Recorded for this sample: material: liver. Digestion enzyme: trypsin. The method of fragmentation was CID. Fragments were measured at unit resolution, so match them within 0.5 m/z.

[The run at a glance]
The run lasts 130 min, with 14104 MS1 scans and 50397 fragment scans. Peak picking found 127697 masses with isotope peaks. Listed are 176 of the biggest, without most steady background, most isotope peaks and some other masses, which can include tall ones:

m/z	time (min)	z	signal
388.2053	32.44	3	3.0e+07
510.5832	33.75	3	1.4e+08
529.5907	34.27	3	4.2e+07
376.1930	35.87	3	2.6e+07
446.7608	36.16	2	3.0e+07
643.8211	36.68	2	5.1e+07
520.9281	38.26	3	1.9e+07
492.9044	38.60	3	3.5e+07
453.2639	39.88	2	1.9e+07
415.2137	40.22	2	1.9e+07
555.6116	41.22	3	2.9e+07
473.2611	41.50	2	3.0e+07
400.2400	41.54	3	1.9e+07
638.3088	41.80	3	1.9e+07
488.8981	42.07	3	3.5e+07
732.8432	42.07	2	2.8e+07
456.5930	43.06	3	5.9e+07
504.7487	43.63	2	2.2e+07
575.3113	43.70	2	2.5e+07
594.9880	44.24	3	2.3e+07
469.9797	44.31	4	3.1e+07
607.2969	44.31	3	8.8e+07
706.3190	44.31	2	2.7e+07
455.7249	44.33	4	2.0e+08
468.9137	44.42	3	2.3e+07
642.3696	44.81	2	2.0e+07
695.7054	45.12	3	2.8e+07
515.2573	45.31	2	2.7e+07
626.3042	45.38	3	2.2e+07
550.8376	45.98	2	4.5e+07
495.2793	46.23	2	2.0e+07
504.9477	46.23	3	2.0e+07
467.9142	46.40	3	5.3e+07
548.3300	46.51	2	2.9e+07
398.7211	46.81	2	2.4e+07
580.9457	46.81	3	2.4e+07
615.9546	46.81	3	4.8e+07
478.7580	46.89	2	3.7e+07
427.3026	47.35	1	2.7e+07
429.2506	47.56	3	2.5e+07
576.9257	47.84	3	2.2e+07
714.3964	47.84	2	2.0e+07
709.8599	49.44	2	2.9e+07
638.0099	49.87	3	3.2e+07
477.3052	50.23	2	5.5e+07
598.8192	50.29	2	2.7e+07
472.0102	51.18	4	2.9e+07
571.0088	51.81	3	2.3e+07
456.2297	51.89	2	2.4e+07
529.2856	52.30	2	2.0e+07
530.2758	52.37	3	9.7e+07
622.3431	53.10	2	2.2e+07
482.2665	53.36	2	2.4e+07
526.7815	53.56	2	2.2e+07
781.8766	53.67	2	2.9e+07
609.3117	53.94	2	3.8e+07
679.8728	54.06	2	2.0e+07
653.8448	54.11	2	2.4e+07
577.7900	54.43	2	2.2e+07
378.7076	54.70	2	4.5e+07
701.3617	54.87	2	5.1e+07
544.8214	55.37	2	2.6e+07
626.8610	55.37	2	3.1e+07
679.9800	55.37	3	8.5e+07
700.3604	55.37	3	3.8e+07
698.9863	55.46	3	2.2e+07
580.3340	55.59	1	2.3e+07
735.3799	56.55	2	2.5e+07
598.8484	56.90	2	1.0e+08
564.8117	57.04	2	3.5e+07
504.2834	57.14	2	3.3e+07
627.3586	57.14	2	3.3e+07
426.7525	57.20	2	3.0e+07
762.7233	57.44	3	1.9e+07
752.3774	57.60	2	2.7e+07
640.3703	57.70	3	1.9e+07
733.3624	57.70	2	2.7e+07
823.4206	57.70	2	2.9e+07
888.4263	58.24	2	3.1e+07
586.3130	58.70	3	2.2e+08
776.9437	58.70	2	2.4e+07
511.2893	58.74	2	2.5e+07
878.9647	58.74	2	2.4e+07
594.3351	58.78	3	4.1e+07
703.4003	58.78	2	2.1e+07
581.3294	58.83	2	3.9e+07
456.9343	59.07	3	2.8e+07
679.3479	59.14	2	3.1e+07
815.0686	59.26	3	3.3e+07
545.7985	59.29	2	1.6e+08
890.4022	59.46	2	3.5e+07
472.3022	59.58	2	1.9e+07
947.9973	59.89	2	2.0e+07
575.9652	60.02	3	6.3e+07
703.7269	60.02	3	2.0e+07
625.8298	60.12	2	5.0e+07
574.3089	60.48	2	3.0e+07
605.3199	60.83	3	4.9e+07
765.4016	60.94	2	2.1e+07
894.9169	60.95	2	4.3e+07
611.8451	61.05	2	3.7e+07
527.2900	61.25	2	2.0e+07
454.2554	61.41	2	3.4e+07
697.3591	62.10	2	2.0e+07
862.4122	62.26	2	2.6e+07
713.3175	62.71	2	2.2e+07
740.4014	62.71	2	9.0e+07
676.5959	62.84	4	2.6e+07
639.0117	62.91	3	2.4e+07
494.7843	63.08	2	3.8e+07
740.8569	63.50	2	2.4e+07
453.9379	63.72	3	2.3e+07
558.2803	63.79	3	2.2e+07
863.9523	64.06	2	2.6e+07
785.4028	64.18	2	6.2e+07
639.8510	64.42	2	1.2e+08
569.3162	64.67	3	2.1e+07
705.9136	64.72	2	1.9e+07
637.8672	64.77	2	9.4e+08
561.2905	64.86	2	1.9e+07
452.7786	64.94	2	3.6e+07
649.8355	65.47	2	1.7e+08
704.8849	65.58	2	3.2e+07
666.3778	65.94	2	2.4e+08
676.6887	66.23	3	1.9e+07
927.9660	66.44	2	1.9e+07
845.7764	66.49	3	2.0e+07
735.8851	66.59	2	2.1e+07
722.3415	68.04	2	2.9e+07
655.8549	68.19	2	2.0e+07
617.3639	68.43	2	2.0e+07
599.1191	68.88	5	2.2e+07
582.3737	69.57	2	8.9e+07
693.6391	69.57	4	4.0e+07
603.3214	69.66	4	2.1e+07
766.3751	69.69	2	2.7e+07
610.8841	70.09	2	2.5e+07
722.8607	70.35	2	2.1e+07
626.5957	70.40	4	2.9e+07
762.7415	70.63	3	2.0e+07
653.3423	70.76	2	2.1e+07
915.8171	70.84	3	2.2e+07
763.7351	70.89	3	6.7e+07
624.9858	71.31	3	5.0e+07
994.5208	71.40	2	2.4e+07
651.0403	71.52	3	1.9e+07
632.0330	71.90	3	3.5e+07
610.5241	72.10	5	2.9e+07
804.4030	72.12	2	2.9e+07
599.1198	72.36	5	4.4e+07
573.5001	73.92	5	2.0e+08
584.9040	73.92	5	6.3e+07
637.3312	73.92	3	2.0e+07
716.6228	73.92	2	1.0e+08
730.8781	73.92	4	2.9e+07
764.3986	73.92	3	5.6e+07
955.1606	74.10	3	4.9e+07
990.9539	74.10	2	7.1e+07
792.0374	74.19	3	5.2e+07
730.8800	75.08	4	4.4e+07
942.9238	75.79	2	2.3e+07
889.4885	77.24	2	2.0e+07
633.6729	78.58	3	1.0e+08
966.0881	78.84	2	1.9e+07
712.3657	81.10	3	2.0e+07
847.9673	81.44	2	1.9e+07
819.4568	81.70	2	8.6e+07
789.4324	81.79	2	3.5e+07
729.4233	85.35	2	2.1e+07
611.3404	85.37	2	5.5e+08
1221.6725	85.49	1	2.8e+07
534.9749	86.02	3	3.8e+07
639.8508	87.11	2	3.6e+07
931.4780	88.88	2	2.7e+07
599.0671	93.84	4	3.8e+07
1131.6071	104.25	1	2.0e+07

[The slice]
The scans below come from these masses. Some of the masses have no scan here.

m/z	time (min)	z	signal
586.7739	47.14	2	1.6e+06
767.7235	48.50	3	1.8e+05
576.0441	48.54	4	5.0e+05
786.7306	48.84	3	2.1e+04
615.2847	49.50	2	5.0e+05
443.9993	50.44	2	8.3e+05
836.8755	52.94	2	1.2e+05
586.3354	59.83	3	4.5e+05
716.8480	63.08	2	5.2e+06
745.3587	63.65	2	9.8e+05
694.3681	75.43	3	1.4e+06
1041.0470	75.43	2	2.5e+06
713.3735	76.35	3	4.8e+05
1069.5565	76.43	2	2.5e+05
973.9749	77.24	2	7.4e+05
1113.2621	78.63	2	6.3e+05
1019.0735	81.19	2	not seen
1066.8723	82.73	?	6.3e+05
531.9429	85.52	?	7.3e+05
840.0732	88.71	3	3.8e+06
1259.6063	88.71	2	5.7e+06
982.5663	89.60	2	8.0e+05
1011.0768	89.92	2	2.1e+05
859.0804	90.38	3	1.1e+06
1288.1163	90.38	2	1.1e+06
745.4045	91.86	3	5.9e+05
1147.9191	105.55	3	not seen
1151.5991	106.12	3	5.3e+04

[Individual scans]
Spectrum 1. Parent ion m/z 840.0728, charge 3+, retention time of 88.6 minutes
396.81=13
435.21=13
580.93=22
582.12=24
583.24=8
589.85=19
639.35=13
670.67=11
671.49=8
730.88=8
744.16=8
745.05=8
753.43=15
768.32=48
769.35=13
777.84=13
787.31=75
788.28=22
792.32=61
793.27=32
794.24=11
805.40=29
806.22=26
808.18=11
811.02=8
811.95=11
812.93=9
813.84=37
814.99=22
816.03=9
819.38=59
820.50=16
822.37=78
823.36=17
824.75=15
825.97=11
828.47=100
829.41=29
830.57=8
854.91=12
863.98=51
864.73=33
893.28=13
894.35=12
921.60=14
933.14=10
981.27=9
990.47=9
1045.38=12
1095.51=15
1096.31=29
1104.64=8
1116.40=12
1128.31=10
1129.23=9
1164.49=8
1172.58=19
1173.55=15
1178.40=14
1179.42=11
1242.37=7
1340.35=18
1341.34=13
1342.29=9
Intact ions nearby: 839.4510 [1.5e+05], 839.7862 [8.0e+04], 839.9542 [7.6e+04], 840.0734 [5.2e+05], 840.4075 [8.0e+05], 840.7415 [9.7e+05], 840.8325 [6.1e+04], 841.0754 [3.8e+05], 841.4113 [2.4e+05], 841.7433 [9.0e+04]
Best candidate: FYTEDGNWDLVGNNTPIFFIR, probable, 90%
Fragment annotation: 435.21 = y3+, 582.12 = y4+, 792.32 = y6+, 396.81 = y6++, 893.28 = y7+, 1178.40 = y10+, 589.85 = y10++, 639.35 = y11++, 753.43 = y13++, 1104.64 = y19++, 1128.31 = b9+, 1340.35 = b11+, 670.67 = b11++, 813.84 = b14++, 863.98 = b15++, 1172.58 = b20++, 990.47 = y8-NH3+, 854.91 = b15-H2O++, 583.24 = y4+ isotope, 793.27 = y6+ isotope, 1129.23 = b9+ isotope, 1179.42 = y10+ isotope, 1341.34 = b11+ isotope

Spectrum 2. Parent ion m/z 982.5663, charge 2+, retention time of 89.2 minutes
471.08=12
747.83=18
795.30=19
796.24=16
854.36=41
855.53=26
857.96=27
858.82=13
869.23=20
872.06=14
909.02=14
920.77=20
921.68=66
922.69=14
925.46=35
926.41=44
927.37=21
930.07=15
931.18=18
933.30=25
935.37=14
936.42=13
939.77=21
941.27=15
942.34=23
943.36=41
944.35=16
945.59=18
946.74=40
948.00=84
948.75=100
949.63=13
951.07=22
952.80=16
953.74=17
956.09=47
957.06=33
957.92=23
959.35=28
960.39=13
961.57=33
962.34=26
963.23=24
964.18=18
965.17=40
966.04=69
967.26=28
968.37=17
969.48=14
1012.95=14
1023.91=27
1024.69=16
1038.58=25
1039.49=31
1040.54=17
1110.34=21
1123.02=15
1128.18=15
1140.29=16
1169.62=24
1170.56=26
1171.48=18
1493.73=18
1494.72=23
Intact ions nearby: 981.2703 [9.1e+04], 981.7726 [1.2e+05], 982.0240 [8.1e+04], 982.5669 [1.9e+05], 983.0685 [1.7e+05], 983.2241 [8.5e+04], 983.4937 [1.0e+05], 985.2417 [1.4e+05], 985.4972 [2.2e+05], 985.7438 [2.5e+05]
Best candidate: INQDPQVMLAPLISIALK, probable, 90%
Fragment annotation: 854.36 = y8+, 925.46 = y9+, 1038.58 = y10+, 1169.62 = y11+, 1493.73 = y14+, 471.08 = b4+, 795.30 = b7+, 926.41 = b8+, 1039.49 = b9+, 1110.34 = b10+, 855.53 = y8+ isotope, 927.37 = b8+ isotope, 1040.54 = b9+ isotope

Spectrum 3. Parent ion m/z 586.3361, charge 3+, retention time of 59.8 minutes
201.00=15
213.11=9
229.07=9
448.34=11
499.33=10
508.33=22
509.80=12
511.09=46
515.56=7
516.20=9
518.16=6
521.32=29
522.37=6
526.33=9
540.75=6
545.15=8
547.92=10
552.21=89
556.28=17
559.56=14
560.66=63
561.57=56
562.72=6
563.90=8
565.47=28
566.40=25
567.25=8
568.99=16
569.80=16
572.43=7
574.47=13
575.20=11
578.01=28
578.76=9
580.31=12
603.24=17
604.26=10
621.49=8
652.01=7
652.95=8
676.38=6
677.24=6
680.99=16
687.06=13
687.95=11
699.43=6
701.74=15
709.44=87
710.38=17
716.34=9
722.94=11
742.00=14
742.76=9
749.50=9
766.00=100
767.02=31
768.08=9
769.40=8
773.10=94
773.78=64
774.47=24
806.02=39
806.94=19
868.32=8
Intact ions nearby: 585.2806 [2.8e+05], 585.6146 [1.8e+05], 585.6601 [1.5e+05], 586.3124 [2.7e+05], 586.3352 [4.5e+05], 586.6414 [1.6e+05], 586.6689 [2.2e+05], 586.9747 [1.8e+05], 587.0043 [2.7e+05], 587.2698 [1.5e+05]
Best candidate: [+57.0215]-IRIDSLSAQLSQLQK, unlikely, 35%
Fragment annotation: 516.20 = y4+, 603.24 = y5+, 716.34 = y6+, 521.32 = b9++, 578.01 = b10++, 621.49 = b11++, 742.00 = b13++, 806.02 = b14++, 499.33 = y4-NH3+, 699.43 = y6-NH3+, 568.99 = b10-H2O++, 676.38 = b12-H2O++

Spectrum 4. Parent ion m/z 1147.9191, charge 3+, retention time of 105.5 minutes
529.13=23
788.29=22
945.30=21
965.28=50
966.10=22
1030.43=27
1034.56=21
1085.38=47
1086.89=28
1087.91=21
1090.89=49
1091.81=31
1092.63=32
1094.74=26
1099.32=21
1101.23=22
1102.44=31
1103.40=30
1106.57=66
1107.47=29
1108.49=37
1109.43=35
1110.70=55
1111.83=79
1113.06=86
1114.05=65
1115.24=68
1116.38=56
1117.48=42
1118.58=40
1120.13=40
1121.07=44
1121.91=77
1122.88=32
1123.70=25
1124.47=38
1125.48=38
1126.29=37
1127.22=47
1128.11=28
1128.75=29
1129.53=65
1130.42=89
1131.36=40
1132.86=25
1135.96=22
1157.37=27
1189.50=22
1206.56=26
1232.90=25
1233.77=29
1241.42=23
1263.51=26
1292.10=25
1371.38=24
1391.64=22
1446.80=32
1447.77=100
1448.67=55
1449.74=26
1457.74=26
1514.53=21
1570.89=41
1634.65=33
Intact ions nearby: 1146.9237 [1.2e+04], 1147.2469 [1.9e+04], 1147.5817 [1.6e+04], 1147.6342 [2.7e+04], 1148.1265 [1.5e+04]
Best candidate: [+57.0215]-LLHFSTFGGNPLAC[+57.0215]AIGSAVLEVIEEENLQR, unlikely, 35%
Fragment annotation: 788.29 = y6+, 1030.43 = y8+, 1129.53 = y9+, 1092.63 = b21++, 1157.37 = b22++, 1206.56 = b23++, 1263.51 = b24++, 1634.65 = b30++, 1241.42 = y23++ or y10-NH3+

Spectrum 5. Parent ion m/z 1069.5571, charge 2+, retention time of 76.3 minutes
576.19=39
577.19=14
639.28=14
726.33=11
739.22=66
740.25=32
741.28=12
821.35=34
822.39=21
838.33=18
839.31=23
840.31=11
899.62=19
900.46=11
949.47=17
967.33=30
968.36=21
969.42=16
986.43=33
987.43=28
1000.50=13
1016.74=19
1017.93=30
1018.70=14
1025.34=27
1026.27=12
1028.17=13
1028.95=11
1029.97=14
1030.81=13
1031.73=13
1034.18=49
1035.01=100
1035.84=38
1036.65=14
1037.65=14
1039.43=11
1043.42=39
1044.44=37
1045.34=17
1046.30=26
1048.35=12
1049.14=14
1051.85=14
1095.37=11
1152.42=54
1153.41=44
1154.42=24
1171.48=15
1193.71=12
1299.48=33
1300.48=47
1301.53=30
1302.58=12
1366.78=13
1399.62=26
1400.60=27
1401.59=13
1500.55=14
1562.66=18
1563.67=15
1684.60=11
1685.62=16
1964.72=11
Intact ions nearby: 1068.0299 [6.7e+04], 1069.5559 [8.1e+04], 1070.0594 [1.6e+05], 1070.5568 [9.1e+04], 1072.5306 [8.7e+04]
Best candidate: [+57.0215]-IAVIGQSLFGQEVYC[+57.0215]QLR, likely, 70%
Fragment annotation: 576.19 = y4+, 739.22 = y5+, 838.33 = y6+, 967.33 = y7+, 1095.37 = y8+, 1152.42 = y9+, 1299.48 = y10+, 1684.60 = y14+, 639.28 = b6+, 726.33 = b7+, 839.31 = b8+, 986.43 = b9+, 1043.42 = b10+, 1171.48 = b11+, 1300.48 = b12+, 1399.62 = b13+, 1562.66 = b14+, 821.35 = b8-H2O+, 577.19 = y4+ isotope, 740.25 = y5+ isotope, 840.31 = b8+ isotope, 968.36 = y7+ isotope, 1153.41 = y9+ isotope, 1301.53 = b12+ isotope, 1400.60 = b13+ isotope, 1563.67 = b14+ isotope

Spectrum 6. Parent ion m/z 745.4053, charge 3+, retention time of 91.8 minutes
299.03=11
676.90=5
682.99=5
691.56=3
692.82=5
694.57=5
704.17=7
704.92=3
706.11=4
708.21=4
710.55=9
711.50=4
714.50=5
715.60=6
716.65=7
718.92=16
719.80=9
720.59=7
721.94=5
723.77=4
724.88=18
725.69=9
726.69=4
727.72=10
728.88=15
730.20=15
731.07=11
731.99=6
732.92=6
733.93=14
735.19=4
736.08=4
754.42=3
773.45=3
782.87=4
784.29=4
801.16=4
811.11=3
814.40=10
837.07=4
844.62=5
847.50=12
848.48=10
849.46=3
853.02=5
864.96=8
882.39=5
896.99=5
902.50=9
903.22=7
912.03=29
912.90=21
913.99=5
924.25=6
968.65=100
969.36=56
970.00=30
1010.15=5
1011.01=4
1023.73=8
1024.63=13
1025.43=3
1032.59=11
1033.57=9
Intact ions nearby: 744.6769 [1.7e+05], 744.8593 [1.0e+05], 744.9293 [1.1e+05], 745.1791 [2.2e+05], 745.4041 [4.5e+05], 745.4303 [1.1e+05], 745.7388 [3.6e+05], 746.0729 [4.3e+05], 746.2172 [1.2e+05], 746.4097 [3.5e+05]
Best candidate: [+57.0215]-LQLETEIEALKEELLFMK, possible, 40%
Fragment annotation: 847.50 = y14++, 912.03 = y15++, 968.65 = y16++, 1032.59 = y17++, 299.03 = b2+, 727.72 = b12++, 718.92 = b12-H2O++, 970.00 = b16-H2O++

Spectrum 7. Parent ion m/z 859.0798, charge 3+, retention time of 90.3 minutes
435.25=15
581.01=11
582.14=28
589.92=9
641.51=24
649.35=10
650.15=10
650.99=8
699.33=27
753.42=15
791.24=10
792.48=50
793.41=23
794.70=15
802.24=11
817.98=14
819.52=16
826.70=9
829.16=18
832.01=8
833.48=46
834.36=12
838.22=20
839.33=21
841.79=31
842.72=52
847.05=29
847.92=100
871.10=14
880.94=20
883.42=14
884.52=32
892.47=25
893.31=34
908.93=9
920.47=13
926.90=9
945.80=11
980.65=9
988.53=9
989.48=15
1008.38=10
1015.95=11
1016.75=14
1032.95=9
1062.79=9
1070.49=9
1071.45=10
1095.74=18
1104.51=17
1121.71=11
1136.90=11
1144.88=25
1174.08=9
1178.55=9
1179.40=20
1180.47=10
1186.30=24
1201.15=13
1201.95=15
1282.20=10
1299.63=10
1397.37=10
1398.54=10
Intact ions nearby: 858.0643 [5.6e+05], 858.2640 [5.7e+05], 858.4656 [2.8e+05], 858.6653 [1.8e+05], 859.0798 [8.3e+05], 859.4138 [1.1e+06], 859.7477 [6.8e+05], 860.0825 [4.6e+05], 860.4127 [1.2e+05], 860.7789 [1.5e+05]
Relative to scan 1, the neutral mass is about 57.02 Da heavier. The peaks in common include scan 1's y3+, y4+, y6+, y7+, y10+, y10++ and y13++. Moved by the same mass, divided by the ion's charge: scan 1's b11+ to 1397.37, b11++ to 699.33, b15++ to 892.47, b20++ to 1201.15.
Best candidate: [+57.0215]-FYTEDGNWDLVGNNTPIFFIR, likely, 80%
Fragment annotation: 435.25 = y3+, 582.14 = y4+, 792.48 = y6+, 893.31 = y7+, 1121.71 = y9+, 1178.55 = y10+, 589.92 = y10++, 753.42 = y13++, 1186.30 = y20++, 884.52 = b7+, 1397.37 = b11+, 699.33 = b11++, 841.79 = b14++, 892.47 = b15++, 1201.15 = b20++, 883.42 = b15-H2O++, 988.53 = b17-H2O++, 989.48 = y17++ or y8-H2O+, 1104.51 = y19++ or y9-NH3+, 793.41 = y6+ isotope, 1398.54 = b11+ isotope

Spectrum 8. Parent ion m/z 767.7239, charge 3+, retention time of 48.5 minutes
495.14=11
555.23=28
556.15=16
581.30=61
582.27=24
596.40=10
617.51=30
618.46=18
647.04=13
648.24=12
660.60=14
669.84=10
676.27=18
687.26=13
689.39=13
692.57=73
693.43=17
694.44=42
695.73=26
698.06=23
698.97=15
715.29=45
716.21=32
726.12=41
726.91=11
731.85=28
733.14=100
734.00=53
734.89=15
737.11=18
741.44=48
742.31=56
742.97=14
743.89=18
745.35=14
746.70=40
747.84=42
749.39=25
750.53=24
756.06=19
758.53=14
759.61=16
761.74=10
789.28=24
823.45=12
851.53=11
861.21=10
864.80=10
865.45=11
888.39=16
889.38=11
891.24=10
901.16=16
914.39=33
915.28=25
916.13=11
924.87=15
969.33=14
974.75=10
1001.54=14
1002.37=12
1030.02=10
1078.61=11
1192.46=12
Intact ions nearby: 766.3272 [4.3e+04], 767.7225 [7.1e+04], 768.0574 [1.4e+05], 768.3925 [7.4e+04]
Best candidate: GC[+57.0215]FHAEIVPVTTTVLNDKGDK, probable, 90%
Fragment annotation: 676.27 = y6+, 789.28 = y7+, 888.39 = y8+, 596.40 = y11++, 694.44 = y13++, 743.89 = y14++, 969.33 = y18++, 914.39 = b8+, 555.23 = b5-H2O+, 747.84 = b14-H2O++, 889.38 = y8+ isotope

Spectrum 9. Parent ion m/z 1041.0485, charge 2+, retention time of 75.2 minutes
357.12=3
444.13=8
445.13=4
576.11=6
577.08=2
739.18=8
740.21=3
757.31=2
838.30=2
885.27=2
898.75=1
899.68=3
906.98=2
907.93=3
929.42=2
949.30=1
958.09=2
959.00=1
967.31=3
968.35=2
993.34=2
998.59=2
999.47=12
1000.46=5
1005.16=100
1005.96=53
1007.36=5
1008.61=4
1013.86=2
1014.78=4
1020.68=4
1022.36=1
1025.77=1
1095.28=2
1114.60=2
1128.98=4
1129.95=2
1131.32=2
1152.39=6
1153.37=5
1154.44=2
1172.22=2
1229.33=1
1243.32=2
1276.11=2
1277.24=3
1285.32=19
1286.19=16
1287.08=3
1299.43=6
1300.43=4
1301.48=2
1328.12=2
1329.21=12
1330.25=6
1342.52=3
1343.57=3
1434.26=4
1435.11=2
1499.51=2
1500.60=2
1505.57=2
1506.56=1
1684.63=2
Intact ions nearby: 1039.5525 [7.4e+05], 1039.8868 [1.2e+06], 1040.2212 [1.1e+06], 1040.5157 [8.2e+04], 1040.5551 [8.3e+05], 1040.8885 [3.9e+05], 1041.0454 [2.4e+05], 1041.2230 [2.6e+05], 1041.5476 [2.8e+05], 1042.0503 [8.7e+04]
Best candidate: IAVIGQSLFGQEVYC[+57.0215]QLR, probable, 90%
Fragment annotation: 576.11 = y4+, 739.18 = y5+, 838.30 = y6+, 967.31 = y7+, 1152.39 = y9+, 1299.43 = y10+, 1499.51 = y12+, 929.42 = b9+, 1114.60 = b11+, 1342.52 = b13+, 1505.57 = b14+, 577.08 = y4+ isotope, 740.21 = y5+ isotope, 1153.37 = y9+ isotope, 1300.43 = y10+ isotope, 1343.57 = b13+ isotope, 1500.60 = y12+ isotope, 1506.56 = b14+ isotope

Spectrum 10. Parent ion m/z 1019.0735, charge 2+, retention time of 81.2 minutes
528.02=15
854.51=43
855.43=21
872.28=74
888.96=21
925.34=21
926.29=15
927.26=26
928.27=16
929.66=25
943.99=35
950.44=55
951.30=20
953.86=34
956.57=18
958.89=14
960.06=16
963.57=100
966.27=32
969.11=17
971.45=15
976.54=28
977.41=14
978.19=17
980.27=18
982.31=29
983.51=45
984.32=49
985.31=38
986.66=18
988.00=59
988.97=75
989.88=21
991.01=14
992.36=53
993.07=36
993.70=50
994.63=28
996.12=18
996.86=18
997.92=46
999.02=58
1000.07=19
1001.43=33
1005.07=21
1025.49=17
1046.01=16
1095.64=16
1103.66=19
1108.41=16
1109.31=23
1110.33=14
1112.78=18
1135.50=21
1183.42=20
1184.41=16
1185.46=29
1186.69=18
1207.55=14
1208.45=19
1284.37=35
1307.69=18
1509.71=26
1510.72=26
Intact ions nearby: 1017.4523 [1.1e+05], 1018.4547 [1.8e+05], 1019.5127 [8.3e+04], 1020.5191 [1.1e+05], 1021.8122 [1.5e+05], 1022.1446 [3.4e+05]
Best candidate: unassigned

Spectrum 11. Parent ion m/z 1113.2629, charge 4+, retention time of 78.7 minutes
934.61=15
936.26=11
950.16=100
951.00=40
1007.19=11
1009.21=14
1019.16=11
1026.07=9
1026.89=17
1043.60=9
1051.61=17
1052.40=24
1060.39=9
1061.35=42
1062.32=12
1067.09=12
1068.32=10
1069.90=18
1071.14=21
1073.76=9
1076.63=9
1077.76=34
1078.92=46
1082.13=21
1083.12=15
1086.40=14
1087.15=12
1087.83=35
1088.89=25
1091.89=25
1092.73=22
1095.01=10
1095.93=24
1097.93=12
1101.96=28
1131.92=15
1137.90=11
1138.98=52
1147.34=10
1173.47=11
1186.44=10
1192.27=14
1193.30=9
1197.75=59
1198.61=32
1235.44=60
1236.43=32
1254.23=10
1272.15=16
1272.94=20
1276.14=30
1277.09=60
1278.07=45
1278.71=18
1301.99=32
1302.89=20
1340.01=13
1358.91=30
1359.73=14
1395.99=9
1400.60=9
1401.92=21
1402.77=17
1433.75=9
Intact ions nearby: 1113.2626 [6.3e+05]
Best candidate: FVEGNAQLC[+57.0215]QPEYIHIC[+57.0215]DGSEEEYGQLLAHMQEEGVIR at M+1, possible, 60%
Fragment annotation: 1400.60 = y24++, 1197.75 = y30+++, 1235.44 = y31+++, 1301.99 = y33+++, 1358.91 = y35+++

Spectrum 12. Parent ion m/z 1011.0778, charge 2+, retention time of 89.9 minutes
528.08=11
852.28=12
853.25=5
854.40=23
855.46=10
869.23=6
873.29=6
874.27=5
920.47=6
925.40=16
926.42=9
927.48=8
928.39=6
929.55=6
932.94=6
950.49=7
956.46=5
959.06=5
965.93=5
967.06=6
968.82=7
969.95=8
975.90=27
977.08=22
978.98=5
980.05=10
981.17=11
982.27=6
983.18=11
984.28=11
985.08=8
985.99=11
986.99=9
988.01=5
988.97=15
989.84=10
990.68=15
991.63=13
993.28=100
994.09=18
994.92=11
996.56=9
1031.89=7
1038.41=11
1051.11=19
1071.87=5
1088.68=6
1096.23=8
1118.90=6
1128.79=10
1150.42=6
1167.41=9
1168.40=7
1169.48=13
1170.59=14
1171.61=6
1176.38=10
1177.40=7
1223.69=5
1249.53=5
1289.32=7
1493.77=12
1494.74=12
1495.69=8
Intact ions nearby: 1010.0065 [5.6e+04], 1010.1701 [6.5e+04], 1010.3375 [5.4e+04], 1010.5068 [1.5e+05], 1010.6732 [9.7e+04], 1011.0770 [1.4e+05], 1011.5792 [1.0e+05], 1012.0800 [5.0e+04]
Best candidate: [+57.0215]-INQDPQVMLAPLISIALK, possible, 40%
Fragment annotation: 854.40 = y8+, 925.40 = y9+, 1038.41 = y10+, 1169.48 = y11+, 1493.77 = y14+, 528.08 = b4+, 852.28 = b7+, 983.18 = b8+, 1096.23 = b9+, 1167.41 = b10+, 1150.42 = b10-NH3+, 853.25 = b7+ isotope, 855.46 = y8+ isotope, 926.42 = y9+ isotope, 1168.40 = b10+ isotope, 1494.74 = y14+ isotope

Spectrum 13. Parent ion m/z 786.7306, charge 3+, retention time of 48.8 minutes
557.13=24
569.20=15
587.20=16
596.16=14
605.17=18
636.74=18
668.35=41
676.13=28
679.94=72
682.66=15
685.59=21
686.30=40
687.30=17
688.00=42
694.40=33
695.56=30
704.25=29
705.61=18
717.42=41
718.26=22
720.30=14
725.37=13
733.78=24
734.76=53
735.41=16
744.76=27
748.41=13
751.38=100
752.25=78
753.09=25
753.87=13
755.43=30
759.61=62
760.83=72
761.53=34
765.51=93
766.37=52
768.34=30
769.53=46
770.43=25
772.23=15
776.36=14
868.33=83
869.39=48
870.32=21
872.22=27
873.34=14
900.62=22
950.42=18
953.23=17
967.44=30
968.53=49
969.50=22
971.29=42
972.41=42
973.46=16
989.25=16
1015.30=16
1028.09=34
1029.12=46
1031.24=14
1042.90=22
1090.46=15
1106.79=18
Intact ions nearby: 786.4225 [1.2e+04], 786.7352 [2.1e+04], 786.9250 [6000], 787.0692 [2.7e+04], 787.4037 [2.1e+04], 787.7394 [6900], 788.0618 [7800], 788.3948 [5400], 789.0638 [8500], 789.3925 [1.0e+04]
Best candidate: [+57.0215]-GC[+57.0215]FHAEIVPVTTTVLNDKGDK, likely, 65% / GC[+57.0215]FH[+57.0215]AEIVPVTTTVLNDKGDK, unlikely, 15%
Localization is not certain.
Fragment annotation (first sequence): 1090.46 = y10+, 694.40 = y13++, 900.62 = y17++, 1042.90 = y19++, 1106.79 = b20++, 685.59 = b12++ or y13-H2O++

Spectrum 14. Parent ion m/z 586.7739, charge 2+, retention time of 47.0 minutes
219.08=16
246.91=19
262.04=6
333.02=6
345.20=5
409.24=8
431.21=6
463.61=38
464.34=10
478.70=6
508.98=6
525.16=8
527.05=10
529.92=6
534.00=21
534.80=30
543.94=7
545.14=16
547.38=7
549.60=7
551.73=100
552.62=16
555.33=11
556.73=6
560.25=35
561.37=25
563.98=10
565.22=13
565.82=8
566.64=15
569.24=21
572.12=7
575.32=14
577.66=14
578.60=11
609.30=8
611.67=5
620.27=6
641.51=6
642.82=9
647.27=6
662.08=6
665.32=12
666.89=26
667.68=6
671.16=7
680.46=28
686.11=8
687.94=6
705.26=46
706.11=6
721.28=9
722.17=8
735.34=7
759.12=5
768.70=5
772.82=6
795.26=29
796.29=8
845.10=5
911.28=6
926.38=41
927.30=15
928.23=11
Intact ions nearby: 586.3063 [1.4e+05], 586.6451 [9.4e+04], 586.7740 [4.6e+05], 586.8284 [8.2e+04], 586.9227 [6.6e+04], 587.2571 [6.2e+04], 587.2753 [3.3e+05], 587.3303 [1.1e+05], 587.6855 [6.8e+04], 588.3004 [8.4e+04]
Best candidate: FVMQEEFSR, probable, 95%
Fragment annotation: 262.04 = y2+, 409.24 = y3+, 795.26 = y6+, 926.38 = y7+, 463.61 = y7++, 246.91 = b2+, 911.28 = b7+, 219.08 = a2+, 577.66 = precursor-H2O++, 796.29 = y6+ isotope, 927.30 = y7+ isotope

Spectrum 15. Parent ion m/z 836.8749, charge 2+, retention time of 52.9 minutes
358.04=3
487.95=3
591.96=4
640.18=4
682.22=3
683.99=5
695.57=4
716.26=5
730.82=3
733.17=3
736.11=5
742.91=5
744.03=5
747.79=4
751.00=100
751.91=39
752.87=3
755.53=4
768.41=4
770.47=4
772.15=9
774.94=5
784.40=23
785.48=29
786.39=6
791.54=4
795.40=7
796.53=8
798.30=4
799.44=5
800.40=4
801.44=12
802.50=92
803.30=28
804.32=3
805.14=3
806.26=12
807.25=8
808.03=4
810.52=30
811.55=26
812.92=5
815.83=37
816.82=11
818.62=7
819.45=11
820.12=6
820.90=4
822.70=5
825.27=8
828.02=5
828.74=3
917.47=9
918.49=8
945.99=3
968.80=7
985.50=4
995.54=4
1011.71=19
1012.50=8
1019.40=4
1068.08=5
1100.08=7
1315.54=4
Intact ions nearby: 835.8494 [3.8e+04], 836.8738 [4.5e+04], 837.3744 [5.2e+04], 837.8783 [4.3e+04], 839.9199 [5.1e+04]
Best candidate: not identified

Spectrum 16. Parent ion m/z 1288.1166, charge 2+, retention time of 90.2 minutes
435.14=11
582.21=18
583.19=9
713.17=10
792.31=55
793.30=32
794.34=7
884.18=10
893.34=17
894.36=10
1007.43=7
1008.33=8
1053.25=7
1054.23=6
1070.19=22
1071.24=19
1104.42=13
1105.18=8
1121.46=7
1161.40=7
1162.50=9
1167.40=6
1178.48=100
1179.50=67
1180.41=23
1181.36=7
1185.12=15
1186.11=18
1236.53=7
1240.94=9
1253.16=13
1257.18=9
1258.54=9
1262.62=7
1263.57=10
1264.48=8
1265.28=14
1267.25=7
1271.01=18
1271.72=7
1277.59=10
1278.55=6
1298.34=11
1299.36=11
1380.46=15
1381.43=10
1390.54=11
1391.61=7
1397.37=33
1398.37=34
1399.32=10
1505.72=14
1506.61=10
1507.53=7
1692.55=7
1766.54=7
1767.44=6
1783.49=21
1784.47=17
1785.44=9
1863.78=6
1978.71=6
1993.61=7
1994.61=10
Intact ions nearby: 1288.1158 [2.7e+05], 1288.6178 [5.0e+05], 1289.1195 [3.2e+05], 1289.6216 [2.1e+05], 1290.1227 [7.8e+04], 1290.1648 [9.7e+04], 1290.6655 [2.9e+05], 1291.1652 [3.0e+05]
Against scan 1, this peptide measures about 57.02 Da heavier. Recurring here: scan 1's y3+, y4+, y6+, y7+ and y10+. Moved by the same mass: that scan's b11+ to 1397.37.
Best candidate: [+57.0215]-FYTEDGNWDLVGNNTPIFFIR, probable, 85%
Fragment annotation: 435.14 = y3+, 582.21 = y4+, 792.31 = y6+, 893.34 = y7+, 1007.43 = y8+, 1121.46 = y9+, 1178.48 = y10+, 1277.59 = y11+, 1390.54 = y12+, 1505.72 = y13+, 1186.11 = y20++, 713.17 = b5+, 884.18 = b7+, 1070.19 = b8+, 1298.34 = b10+, 1397.37 = b11+, 1783.49 = b15+, 1993.61 = b17+, 1161.40 = y10-NH3+, 1053.25 = b8-NH3+, 1167.40 = b9-H2O+, 1380.46 = b11-NH3+, 1766.54 = b15-NH3+, 1104.42 = y9-NH3+ or y19++, 583.19 = y4+ isotope, 793.30 = y6+ isotope, 894.36 = y7+ isotope, 1179.50 = y10+ isotope, 1278.55 = y11+ isotope, 1299.36 = b10+ isotope, 1381.43 = b11-NH3+ isotope, 1391.61 = y12+ isotope, 1398.37 = b11+ isotope, 1506.61 = y13+ isotope, 1767.44 = b15-NH3+ isotope, 1784.47 = b15+ isotope, 1994.61 = b17+ isotope

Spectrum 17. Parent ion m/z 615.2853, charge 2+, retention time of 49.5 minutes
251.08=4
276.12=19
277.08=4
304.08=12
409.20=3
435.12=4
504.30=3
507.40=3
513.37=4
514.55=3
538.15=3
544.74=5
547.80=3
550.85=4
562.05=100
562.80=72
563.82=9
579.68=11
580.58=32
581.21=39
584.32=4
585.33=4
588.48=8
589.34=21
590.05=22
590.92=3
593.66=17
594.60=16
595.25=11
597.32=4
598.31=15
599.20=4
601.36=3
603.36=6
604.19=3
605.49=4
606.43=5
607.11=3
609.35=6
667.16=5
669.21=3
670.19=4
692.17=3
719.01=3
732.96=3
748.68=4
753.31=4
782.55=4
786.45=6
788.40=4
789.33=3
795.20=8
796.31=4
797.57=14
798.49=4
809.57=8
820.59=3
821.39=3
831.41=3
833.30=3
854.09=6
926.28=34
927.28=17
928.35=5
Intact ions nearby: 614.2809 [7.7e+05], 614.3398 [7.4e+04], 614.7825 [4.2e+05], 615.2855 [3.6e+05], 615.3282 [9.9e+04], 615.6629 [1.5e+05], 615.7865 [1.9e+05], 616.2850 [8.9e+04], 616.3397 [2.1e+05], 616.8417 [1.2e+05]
Against scan 14, this peptide measures about 57.02 Da heavier. Recurring here: that scan's y3+, y6+ and y7+. Shifted by that mass: that scan's b2+ to 304.08.
Best candidate: [+57.0215]-FVMQEEFSR, probable, 90%
Fragment annotation: 409.20 = y3+, 538.15 = y4+, 667.16 = y5+, 795.20 = y6+, 926.28 = y7+, 304.08 = b2+, 435.12 = b3+, 692.17 = b5+, 276.12 = a2+, 796.31 = y6+ isotope, 927.28 = y7+ isotope

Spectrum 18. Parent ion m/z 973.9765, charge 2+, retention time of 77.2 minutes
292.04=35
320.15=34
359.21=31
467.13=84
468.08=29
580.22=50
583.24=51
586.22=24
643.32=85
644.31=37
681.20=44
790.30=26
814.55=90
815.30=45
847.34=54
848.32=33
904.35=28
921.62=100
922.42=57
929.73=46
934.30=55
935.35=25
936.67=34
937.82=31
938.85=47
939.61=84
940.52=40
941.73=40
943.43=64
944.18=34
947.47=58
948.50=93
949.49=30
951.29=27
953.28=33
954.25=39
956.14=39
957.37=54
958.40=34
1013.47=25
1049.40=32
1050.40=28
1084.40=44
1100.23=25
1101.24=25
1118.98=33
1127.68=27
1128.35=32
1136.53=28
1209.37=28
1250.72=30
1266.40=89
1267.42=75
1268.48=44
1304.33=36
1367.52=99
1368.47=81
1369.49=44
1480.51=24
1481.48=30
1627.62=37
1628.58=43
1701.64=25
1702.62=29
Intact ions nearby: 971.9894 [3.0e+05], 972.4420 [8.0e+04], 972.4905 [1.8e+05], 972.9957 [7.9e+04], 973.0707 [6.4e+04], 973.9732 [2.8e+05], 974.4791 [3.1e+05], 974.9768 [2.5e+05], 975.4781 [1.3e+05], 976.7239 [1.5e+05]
Best candidate: [+57.0215]-YVFITGC[+57.0215]DSGFGNLLAR, likely, 75%
Fragment annotation: 359.21 = y3+, 586.22 = y5+, 643.32 = y6+, 790.30 = y7+, 847.34 = y8+, 934.30 = y9+, 1049.40 = y10+, 1209.37 = y11+, 1266.40 = y12+, 1367.52 = y13+, 1480.51 = y14+, 1627.62 = y15+, 814.55 = y15++, 320.15 = b2+, 467.13 = b3+, 580.22 = b4+, 681.20 = b5+, 1013.47 = b8+, 1100.23 = b9+, 1304.33 = b11+, 1701.64 = b15+, 292.04 = a2+, 468.08 = b3+ isotope, 644.31 = y6+ isotope, 848.32 = y8+ isotope, 935.35 = y9+ isotope, 1267.42 = y12+ isotope, 1368.47 = y13+ isotope, 1628.58 = y15+ isotope, 1702.62 = b15+ isotope

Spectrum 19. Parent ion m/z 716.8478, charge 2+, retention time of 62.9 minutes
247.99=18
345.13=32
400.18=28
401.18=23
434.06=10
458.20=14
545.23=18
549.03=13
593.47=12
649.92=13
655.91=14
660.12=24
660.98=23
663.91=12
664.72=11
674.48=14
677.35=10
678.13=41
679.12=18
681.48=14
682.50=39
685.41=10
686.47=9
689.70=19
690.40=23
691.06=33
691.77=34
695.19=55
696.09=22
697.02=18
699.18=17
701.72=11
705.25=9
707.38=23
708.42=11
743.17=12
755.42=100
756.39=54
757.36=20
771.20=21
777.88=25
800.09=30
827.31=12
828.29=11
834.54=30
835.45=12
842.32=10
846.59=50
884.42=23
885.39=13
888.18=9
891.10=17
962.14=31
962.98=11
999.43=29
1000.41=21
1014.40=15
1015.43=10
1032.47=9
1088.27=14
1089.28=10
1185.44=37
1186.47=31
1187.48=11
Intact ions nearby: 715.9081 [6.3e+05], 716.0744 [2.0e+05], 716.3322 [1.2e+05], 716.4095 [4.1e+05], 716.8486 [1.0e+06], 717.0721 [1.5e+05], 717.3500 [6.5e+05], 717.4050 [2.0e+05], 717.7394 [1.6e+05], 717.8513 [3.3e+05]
Best candidate: SC[+57.0215]WDEPLSIAVR, confident, 99%
Fragment annotation: 345.13 = y3+, 458.20 = y4+, 545.23 = y5+, 755.42 = y7+, 884.42 = y8+, 999.43 = y9+, 1185.44 = y10+, 593.47 = y10++, 247.99 = b2+, 434.06 = b3+, 549.03 = b4+, 678.13 = b5+, 888.18 = b7+, 1088.27 = b9+, 660.12 = b5-H2O+, 679.12 = b5+ isotope, 756.39 = y7+ isotope, 885.39 = y8+ isotope, 1000.41 = y9+ isotope, 1089.28 = b9+ isotope, 1186.47 = y10+ isotope

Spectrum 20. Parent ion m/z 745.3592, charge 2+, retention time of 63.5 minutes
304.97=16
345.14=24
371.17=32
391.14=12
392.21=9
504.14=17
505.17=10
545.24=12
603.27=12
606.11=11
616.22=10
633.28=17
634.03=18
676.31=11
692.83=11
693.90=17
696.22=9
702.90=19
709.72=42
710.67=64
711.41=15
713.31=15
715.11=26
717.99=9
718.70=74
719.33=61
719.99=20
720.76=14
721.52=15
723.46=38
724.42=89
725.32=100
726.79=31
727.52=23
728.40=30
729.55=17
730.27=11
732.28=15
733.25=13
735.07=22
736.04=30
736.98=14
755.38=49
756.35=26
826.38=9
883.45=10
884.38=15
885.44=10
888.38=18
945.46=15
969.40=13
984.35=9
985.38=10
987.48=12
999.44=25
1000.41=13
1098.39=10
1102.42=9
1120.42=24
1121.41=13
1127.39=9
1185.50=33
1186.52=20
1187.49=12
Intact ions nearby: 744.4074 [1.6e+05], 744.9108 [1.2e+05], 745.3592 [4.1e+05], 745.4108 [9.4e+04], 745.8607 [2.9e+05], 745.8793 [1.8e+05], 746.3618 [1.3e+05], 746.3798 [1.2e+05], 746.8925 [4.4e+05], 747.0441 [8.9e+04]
Best candidate: [+57.0215]-SC[+57.0215]WDEPLSIAVR, unlikely, 35%
Fragment annotation: 345.14 = y3+, 545.24 = y5+, 755.38 = y7+, 884.38 = y8+, 999.44 = y9+, 1185.50 = y10+, 304.97 = b2+, 606.11 = b4+, 735.07 = b5+, 1127.39 = b9-H2O+, 756.35 = y7+ isotope, 885.44 = y8+ isotope, 1000.41 = y9+ isotope, 1186.52 = y10+ isotope

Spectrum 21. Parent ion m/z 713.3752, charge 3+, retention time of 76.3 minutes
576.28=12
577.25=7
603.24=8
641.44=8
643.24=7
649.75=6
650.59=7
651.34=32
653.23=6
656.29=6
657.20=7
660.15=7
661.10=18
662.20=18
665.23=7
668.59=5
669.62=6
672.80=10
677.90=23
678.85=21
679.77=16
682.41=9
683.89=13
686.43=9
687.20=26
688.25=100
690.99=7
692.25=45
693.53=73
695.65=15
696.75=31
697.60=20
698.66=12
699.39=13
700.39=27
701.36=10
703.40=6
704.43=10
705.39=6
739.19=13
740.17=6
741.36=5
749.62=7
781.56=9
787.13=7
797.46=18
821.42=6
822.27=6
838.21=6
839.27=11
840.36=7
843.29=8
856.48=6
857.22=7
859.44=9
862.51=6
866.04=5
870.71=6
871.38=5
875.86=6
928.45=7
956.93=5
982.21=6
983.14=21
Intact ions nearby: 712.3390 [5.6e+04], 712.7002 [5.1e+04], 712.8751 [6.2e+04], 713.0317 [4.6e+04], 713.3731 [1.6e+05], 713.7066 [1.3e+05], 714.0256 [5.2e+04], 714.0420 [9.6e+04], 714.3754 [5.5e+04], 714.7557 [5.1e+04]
Best candidate: unidentified

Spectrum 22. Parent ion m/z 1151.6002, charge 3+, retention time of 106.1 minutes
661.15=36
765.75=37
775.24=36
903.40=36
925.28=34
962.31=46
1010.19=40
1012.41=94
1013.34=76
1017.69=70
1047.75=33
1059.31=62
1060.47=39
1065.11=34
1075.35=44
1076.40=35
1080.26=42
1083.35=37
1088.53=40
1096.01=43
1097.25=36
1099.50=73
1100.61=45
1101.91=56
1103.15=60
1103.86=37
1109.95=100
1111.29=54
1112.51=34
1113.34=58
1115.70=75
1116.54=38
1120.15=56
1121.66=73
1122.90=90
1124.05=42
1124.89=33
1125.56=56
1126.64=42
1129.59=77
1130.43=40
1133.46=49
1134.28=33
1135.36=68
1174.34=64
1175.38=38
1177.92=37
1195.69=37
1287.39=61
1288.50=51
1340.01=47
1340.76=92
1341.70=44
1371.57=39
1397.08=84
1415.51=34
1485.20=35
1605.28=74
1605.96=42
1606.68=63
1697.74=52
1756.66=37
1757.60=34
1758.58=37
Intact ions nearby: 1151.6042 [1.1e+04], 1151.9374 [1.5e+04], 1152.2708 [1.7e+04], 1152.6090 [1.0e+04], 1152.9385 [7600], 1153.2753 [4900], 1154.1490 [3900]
Best candidate: [-17.0265]-QNIQGHLGEDVIQDLINYC[+57.0215]LSYIANIKLPK, probable, 90%
Fragment annotation: 1059.31 = y9+, 962.31 = y16++, 1083.35 = y18++, 1340.01 = y23++, 1397.08 = y24++, 661.15 = b6+, 1075.35 = b10+, 1174.34 = b11+, 1287.39 = b12+, 1415.51 = b13+, 765.75 = b14++, 1756.66 = b16+, 1017.69 = b18++, 1605.28 = b28++, 1060.47 = y9+ isotope, 1076.40 = b10+ isotope, 1175.38 = b11+ isotope, 1288.50 = b12+ isotope, 1757.60 = b16+ isotope

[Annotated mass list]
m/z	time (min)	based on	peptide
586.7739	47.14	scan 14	FVMQEEFSR
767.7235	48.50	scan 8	GC[+57.0215]FHAEIVPVTTTVLNDKGDK
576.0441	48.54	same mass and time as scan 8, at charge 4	GC[+57.0215]FHAEIVPVTTTVLNDKGDK
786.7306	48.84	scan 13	[+57.0215]-GC[+57.0215]FHAEIVPVTTTVLNDKGDK (uncertain)
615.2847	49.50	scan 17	[+57.0215]-FVMQEEFSR
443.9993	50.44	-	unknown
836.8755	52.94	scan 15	unknown
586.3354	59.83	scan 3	[+57.0215]-IRIDSLSAQLSQLQK (only a guess)
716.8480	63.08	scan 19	SC[+57.0215]WDEPLSIAVR
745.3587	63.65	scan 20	[+57.0215]-SC[+57.0215]WDEPLSIAVR (only a guess)
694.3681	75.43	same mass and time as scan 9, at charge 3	IAVIGQSLFGQEVYC[+57.0215]QLR
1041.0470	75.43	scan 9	IAVIGQSLFGQEVYC[+57.0215]QLR
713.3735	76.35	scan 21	unknown
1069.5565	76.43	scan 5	[+57.0215]-IAVIGQSLFGQEVYC[+57.0215]QLR (uncertain)
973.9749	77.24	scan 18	[+57.0215]-YVFITGC[+57.0215]DSGFGNLLAR (uncertain)
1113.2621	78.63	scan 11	FVEGNAQLC[+57.0215]QPEYIHIC[+57.0215]DGSEEEYGQLLAHMQEEGVIR at M+1 (uncertain)
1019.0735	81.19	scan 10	unknown
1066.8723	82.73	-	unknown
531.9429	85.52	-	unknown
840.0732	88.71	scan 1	FYTEDGNWDLVGNNTPIFFIR
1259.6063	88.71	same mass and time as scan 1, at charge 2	FYTEDGNWDLVGNNTPIFFIR
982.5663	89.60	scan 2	INQDPQVMLAPLISIALK
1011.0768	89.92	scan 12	[+57.0215]-INQDPQVMLAPLISIALK (only a guess)
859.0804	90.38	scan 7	[+57.0215]-FYTEDGNWDLVGNNTPIFFIR (uncertain)
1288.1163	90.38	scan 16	[+57.0215]-FYTEDGNWDLVGNNTPIFFIR
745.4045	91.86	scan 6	[+57.0215]-LQLETEIEALKEELLFMK (only a guess)
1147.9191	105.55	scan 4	[+57.0215]-LLHFSTFGGNPLAC[+57.0215]AIGSAVLEVIEEENLQR (only a guess)
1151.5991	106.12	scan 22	[-17.0265]-QNIQGHLGEDVIQDLINYC[+57.0215]LSYIANIKLPK